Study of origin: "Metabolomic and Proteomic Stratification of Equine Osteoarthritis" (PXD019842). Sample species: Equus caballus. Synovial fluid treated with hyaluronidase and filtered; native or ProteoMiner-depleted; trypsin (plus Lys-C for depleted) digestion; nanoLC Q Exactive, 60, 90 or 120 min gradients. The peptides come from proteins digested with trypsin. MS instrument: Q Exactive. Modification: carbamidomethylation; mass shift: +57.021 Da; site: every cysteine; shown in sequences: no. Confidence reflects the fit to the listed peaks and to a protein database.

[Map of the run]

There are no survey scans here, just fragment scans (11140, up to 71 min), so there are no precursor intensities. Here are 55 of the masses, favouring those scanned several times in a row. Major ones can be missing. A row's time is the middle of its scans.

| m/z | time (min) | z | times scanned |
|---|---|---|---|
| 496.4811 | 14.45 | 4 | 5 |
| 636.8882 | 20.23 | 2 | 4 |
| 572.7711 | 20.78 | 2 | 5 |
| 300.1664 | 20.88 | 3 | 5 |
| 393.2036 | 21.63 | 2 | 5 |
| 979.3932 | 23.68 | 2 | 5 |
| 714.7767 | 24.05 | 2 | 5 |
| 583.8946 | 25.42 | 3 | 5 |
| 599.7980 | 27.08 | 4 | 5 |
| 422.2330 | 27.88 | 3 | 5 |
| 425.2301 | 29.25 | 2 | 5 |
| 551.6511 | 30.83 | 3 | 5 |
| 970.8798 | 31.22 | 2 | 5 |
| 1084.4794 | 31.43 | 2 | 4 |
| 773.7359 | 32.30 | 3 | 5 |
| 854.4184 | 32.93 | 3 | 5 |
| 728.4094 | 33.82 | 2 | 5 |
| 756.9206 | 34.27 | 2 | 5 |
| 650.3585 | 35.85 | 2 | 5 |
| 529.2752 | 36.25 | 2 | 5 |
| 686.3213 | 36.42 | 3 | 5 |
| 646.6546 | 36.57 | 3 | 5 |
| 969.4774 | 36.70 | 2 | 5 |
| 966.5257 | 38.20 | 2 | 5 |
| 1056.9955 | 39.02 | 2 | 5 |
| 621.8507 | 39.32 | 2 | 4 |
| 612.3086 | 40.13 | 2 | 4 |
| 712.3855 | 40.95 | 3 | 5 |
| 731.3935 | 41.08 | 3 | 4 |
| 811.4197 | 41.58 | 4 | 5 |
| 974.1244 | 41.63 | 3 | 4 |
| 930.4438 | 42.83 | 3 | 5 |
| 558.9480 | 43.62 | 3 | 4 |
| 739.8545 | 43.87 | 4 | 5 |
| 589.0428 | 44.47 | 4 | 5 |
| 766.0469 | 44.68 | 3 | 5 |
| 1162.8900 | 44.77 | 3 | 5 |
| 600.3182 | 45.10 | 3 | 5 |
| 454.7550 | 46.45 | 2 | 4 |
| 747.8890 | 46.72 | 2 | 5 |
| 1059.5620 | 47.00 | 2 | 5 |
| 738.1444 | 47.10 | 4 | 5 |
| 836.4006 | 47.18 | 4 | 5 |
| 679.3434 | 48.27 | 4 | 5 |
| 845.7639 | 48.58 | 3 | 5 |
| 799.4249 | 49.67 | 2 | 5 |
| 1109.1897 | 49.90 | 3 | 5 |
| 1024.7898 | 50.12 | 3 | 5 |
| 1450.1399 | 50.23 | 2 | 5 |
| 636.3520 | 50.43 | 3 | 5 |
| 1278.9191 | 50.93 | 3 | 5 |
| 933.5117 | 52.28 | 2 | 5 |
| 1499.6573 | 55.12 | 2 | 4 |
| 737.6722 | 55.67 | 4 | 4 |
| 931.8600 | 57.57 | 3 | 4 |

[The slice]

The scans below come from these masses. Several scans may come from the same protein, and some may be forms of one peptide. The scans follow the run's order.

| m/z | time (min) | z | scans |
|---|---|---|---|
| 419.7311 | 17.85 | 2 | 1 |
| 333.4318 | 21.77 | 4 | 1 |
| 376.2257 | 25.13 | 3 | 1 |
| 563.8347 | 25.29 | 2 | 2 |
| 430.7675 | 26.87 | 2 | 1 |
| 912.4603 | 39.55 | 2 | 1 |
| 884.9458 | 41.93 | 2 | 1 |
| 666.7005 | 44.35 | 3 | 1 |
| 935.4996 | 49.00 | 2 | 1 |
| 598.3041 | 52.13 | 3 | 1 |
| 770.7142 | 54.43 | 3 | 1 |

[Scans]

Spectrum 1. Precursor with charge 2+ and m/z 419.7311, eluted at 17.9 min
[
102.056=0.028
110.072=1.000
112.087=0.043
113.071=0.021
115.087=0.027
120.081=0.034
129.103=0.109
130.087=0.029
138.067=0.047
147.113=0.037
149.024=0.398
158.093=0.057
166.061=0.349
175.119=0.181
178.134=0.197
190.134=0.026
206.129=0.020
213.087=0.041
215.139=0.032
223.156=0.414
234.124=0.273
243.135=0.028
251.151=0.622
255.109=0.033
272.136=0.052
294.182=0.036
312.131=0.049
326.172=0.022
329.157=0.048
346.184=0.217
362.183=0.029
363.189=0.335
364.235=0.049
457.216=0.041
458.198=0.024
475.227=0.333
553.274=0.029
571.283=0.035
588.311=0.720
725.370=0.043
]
Assignments: 175.119 (y1) | 346.184 (y3) | 475.227 (y4) | 588.311 (y5) | 725.370 (y6) | 363.189 (y6(2+)) | 251.151 (b2) | 364.235 (b3) | 158.093 (y1-NH3) | 272.136 (y2-NH3) | 329.157 (y3-NH3) | 457.216 (y4-H2O) | 458.198 (y4-NH3) | 571.283 (y5-NH3) | 223.156 (a2) | 215.139 (int. LE-CO) | 243.135 (int. LE) | 102.056 (immonium E) | 110.072 (immonium H) | 112.087 (immonium R-NH3)
Sequence: LHLEGNR, confident, 99%
Protein: Leucine rich alpha-2-glycoprotein 1 (LRG1, A0A9L0T558)

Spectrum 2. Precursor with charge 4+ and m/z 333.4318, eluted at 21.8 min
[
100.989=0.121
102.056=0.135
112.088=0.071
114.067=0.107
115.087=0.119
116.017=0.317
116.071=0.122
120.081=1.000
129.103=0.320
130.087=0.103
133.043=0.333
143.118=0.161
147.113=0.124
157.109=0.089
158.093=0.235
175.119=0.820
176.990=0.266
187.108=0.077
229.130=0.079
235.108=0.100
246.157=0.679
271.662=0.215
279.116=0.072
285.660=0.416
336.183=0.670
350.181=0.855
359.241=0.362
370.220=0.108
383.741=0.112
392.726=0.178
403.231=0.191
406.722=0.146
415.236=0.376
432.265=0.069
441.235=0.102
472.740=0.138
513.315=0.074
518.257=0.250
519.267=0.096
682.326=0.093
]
Assignments: 175.119 (y1) | 246.157 (y2) | 359.241 (y3) | 519.267 (y4) | 157.109 (b2(2+)) | 285.660 (b4(2+)) | 350.181 (b5(2+)) | 406.722 (b6(2+)) | 158.093 (y1-NH3) | 229.130 (y2-NH3) | 682.326 (b5-NH3) | 102.056 (immonium E) | 112.088 (immonium R-NH3) | 133.043 (immonium C(cam))
Sequence: RRQEELCLAR, confident, 99%
Protein: Retinol-binding protein 4 (RBP4, Q28369)

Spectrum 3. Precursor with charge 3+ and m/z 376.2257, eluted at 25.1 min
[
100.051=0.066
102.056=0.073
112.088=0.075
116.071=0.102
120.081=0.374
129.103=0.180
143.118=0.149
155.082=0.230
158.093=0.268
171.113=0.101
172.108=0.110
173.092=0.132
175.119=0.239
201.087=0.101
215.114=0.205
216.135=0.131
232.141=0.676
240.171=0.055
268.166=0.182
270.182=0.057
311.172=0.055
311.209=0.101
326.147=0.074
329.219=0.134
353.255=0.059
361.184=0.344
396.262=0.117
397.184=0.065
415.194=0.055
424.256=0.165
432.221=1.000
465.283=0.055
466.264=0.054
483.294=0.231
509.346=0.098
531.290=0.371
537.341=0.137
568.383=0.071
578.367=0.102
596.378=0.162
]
Assignments: 175.119 (y1) | 232.141 (y2) | 361.184 (y3) | 432.221 (y4) | 531.290 (y5) | 216.135 (b2) | 329.219 (b3) | 483.294 (b5) | 596.378 (b6) | 158.093 (y1-NH3) | 215.114 (y2-NH3) | 415.194 (y4-NH3) | 311.209 (b3-H2O) | 465.283 (b5-H2O) | 466.264 (b5-NH3) | 578.367 (b6-H2O) | 568.383 (a6) | 143.118 (int. GI-CO) | 155.082 (int. PG) | 171.113 (int. GI) | 173.092 (int. AE-CO) | 201.087 (int. AE) | 268.166 (int. LPG) | 270.182 (int. GIV) | 396.262 (int. KLPG) | 102.056 (immonium E) | 112.088 (immonium R-NH3)
Sequence: SKLPGIVAEGR, confident, 99%
Protein: Antithrombin-III (SERPINC1, A0A9L0S3J2)

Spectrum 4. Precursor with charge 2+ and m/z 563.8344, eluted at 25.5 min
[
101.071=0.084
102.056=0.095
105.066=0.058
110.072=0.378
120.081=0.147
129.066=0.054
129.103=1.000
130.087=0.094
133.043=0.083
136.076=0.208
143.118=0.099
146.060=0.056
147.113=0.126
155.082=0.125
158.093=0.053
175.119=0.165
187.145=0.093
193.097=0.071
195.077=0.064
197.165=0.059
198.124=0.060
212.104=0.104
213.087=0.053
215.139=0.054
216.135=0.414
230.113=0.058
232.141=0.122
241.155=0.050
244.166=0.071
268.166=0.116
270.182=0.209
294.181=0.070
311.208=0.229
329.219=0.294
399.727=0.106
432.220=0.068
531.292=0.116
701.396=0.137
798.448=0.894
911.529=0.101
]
Same neutral mass as scan 3, at another charge and at about the same time. Recurring here: that scan's b2, b3, y1, y2, y4 and y5.
Assignments: 175.119 (y1) | 232.141 (y2) | 432.220 (y4) | 531.292 (y5) | 701.396 (y7) | 798.448 (y8) | 399.727 (y8(2+)) | 911.529 (y9) | 216.135 (b2) | 329.219 (b3) | 158.093 (y1-NH3) | 198.124 (b2-H2O) | 311.208 (b3-H2O) | 155.082 (int. PG) | 268.166 (int. LPG) | 270.182 (int. GIV) | 102.056 (immonium E)
Sequence: SKLPGIVAEGR, confident, 99%
Protein: Antithrombin-III (SERPINC1, A0A9L0S3J2)

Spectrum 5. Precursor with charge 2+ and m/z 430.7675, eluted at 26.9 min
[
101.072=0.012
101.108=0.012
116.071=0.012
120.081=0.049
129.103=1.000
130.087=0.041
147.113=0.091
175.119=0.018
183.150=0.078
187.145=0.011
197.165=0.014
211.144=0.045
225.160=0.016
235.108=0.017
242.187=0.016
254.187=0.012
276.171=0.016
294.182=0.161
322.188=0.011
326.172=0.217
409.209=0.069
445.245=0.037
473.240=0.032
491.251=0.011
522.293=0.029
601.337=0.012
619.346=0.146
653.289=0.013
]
Assignments: 147.113 (y1) | 294.182 (y2) | 409.209 (y3) | 522.293 (y4) | 619.346 (y5) | 242.187 (b2) | 129.103 (y1-H2O) | 130.087 (y1-NH3) | 276.171 (y2-H2O) | 601.337 (y5-H2O) | 225.160 (b2-NH3) | 326.172 (int. PLD) | 473.240 (int. PLDF) | 101.108 (immonium K) | 120.081 (immonium F)
Sequence: LKPLDFK, fairly confident, 95%
Protein: Antithrombin-III (SERPINC1, A0A9L0S3J2)

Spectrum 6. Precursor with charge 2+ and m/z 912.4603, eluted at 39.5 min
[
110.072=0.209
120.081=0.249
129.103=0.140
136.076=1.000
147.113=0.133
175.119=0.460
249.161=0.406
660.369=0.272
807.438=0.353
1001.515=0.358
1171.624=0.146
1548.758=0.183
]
Assignments: 175.119 (y1) | 660.369 (y6) | 807.438 (y7) | 1001.515 (y9) | 1171.624 (y11) | 1548.758 (b15) | 249.161 (a2) | 110.072 (immonium H) | 120.081 (immonium F) | 136.076 (immonium Y)
Sequence: YIDGGFGLGHFSSPLTR, fairly confident, 90%
Protein: Amine oxidase (G6PC1, F7DLT3)

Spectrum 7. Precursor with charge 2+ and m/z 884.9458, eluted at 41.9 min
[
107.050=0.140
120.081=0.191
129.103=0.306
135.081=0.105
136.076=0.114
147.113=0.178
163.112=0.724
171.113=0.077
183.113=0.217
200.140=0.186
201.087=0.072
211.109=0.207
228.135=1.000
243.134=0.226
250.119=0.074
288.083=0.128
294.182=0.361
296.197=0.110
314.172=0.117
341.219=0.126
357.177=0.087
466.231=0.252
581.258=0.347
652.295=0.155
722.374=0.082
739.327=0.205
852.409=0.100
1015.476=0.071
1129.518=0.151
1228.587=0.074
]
Assignments: 147.113 (y1) | 294.182 (y2) | 466.231 (y4) | 581.258 (y5) | 652.295 (y6) | 739.327 (y7) | 852.409 (y8) | 1015.476 (y9) | 1129.518 (y10) | 1228.587 (y11) | 228.135 (b2) | 341.219 (b3) | 129.103 (y1-H2O) | 211.109 (b2-NH3) | 200.140 (a2) | 171.113 (int. AV) | 201.087 (int. EA) | 243.134 (int. LE) | 288.083 (int. N[+0.9840]GD) | 314.172 (int. LEA) | 357.177 (int. NLE) | 120.081 (immonium F) | 136.076 (immonium Y)
Sequence: LNLEAVNYLSAN[+0.9840]GDFK, confident, 99%
Protein: Galectin (A0A9L0RP68)

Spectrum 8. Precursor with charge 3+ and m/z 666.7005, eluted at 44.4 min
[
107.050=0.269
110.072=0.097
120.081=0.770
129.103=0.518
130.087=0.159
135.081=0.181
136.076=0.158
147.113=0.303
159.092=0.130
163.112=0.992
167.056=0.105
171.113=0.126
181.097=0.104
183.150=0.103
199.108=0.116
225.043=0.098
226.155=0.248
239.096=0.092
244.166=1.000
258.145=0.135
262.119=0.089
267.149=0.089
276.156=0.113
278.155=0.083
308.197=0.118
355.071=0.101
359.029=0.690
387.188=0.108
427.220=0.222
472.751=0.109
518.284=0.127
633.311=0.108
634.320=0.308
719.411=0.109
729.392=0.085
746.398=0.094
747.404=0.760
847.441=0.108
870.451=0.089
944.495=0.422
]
Assignments: 147.113 (y1) | 276.156 (y2) | 518.284 (y4) | 633.311 (y5) | 746.398 (y6) | 847.441 (y7) | 944.495 (y8) | 472.751 (y8(2+)) | 634.320 (b6) | 747.404 (b7) | 129.103 (y1-H2O) | 130.087 (y1-NH3) | 258.145 (y2-H2O) | 387.188 (y3-H2O) | 199.108 (b2-NH3) | 729.392 (b7-H2O) | 719.411 (a7) | 308.197 (int. LPP) | 427.220 (int. PTLD) | 120.081 (immonium F)
Sequence: KSDVGFLPPLPTLDLEEK, confident, 99%
Protein: Afamin (AFM, F7B3I5)

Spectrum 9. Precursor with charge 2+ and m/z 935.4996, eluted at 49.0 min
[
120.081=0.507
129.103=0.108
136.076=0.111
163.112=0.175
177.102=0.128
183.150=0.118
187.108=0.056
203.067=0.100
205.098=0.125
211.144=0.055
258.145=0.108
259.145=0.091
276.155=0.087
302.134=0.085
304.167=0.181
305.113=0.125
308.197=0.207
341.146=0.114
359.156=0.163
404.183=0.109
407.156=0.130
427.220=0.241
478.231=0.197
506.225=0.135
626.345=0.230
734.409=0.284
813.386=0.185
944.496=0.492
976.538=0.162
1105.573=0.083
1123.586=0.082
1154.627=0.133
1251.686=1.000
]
Against scan 8, the neutral mass is about 128.10 Da lighter. Recurring here: that scan's y2 and y8. Moved by the same mass: that scan's b6 to 506.225 (b5 here).
Assignments: 276.155 (y2) | 944.496 (y8) | 1154.627 (y10) | 1251.686 (y11) | 626.345 (y11(2+)) | 203.067 (b2) | 302.134 (b3) | 359.156 (b4) | 506.225 (b5) | 129.103 (y1-H2O) | 258.145 (y2-H2O) | 341.146 (b4-H2O) | 478.231 (a5) | 177.102 (int. GF-CO) | 183.150 (int. LP-CO) | 205.098 (int. GF) | 211.144 (int. LP) | 304.167 (int. VGF) | 308.197 (int. LPP) | 427.220 (int. PTLD) | 120.081 (immonium F)
Sequence: SDVGFLPPLPTLDLEEK, confident, 99%
Protein: Afamin (AFM, F7B3I5)

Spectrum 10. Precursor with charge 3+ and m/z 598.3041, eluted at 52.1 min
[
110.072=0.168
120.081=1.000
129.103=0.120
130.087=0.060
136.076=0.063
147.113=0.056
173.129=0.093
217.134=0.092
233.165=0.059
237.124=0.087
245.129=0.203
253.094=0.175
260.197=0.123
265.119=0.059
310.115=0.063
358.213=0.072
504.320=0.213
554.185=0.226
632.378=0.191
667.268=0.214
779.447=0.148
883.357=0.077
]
Assignments: 147.113 (y1) | 260.197 (y2) | 504.320 (y4) | 632.378 (y6) | 779.447 (y7) | 253.094 (b2) | 310.115 (b3) | 554.185 (b5) | 667.268 (b6) | 129.103 (y1-H2O) | 130.087 (y1-NH3) | 883.357 (b8-H2O) | 217.134 (int. PF-CO) | 245.129 (int. PF) | 358.213 (int. PFL) | 110.072 (immonium H) | 120.081 (immonium F)
Sequence: DHGDELFSLFGAPFLK, confident, 99%
Protein: Carboxylic ester hydrolase (LOC100050685, A0A9L0SFT5)

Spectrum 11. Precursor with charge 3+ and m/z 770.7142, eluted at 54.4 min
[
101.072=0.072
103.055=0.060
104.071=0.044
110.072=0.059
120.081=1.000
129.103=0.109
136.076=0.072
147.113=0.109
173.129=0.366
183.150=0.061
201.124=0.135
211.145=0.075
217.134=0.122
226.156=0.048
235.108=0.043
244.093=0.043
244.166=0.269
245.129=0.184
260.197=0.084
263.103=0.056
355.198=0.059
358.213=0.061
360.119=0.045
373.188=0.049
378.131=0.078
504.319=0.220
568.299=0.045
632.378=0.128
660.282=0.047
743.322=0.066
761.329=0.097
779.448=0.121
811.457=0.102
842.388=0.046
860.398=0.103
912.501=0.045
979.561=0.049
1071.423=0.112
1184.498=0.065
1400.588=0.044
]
Relative to scan 10, this peptide measures about 517.23 Da heavier. Shared peaks include scan 10's y1, y2, y4, y6 and y7. Moved by the same mass: scan 10's b5 to 1071.423 (b9 here), b6 to 1184.498 (b10 here).
Assignments: 147.113 (y1) | 260.197 (y2) | 504.319 (y4) | 632.378 (y6) | 779.448 (y7) | 979.561 (y9) | 201.124 (b2) | 1071.423 (b9) | 1184.498 (b10) | 129.103 (y1-H2O) | 1400.588 (b12-H2O) | 173.129 (a2) | 217.134 (int. PF-CO) | 235.108 (int. FS) | 245.129 (int. PF) | 358.213 (int. PFL) | 373.188 (int. FGAP) | 110.072 (immonium H) | 120.081 (immonium F)
Sequence: TVMWDHGDELFSLFGAPFLK, fairly confident, 90%
Protein: Carboxylic ester hydrolase (LOC100050685, A0A9L0SFT5)

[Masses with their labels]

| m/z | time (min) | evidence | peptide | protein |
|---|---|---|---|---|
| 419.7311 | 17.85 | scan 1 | LHLEGNR | LRG1 |
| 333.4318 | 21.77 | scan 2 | RRQEELCLAR | RBP4 |
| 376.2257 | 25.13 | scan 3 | SKLPGIVAEGR | SERPINC1 |
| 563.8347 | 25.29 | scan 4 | SKLPGIVAEGR | SERPINC1 |
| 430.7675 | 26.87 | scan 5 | LKPLDFK | SERPINC1 |
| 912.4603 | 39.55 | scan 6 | YIDGGFGLGHFSSPLTR | G6PC1 |
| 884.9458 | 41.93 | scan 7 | LNLEAVNYLSAN[+0.9840]GDFK | Galectin (A0A9L0RP68) |
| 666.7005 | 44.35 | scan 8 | KSDVGFLPPLPTLDLEEK | AFM |
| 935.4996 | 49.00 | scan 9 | SDVGFLPPLPTLDLEEK | AFM |
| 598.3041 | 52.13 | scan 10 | DHGDELFSLFGAPFLK | Carboxylic ester hydrolase (A0A9L0SFT5) |
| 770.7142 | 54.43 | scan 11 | TVMWDHGDELFSLFGAPFLK | Carboxylic ester hydrolase (A0A9L0SFT5) |

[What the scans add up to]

- Scans 3, 4 and 5: 2 peptides of Antithrombin-III (SERPINC1, A0A9L0S3J2). These scans cover residues 264-270 and 443-453 of its 524 residues.
- Scans 8 and 9: 2 peptides of Afamin (AFM, F7B3I5). These scans cover residues 130-147 of its 604 residues.
- Scans 10 and 11: 2 peptides of Carboxylic ester hydrolase (LOC100050685, A0A9L0SFT5). These scans cover residues 449-468 of its 550 residues.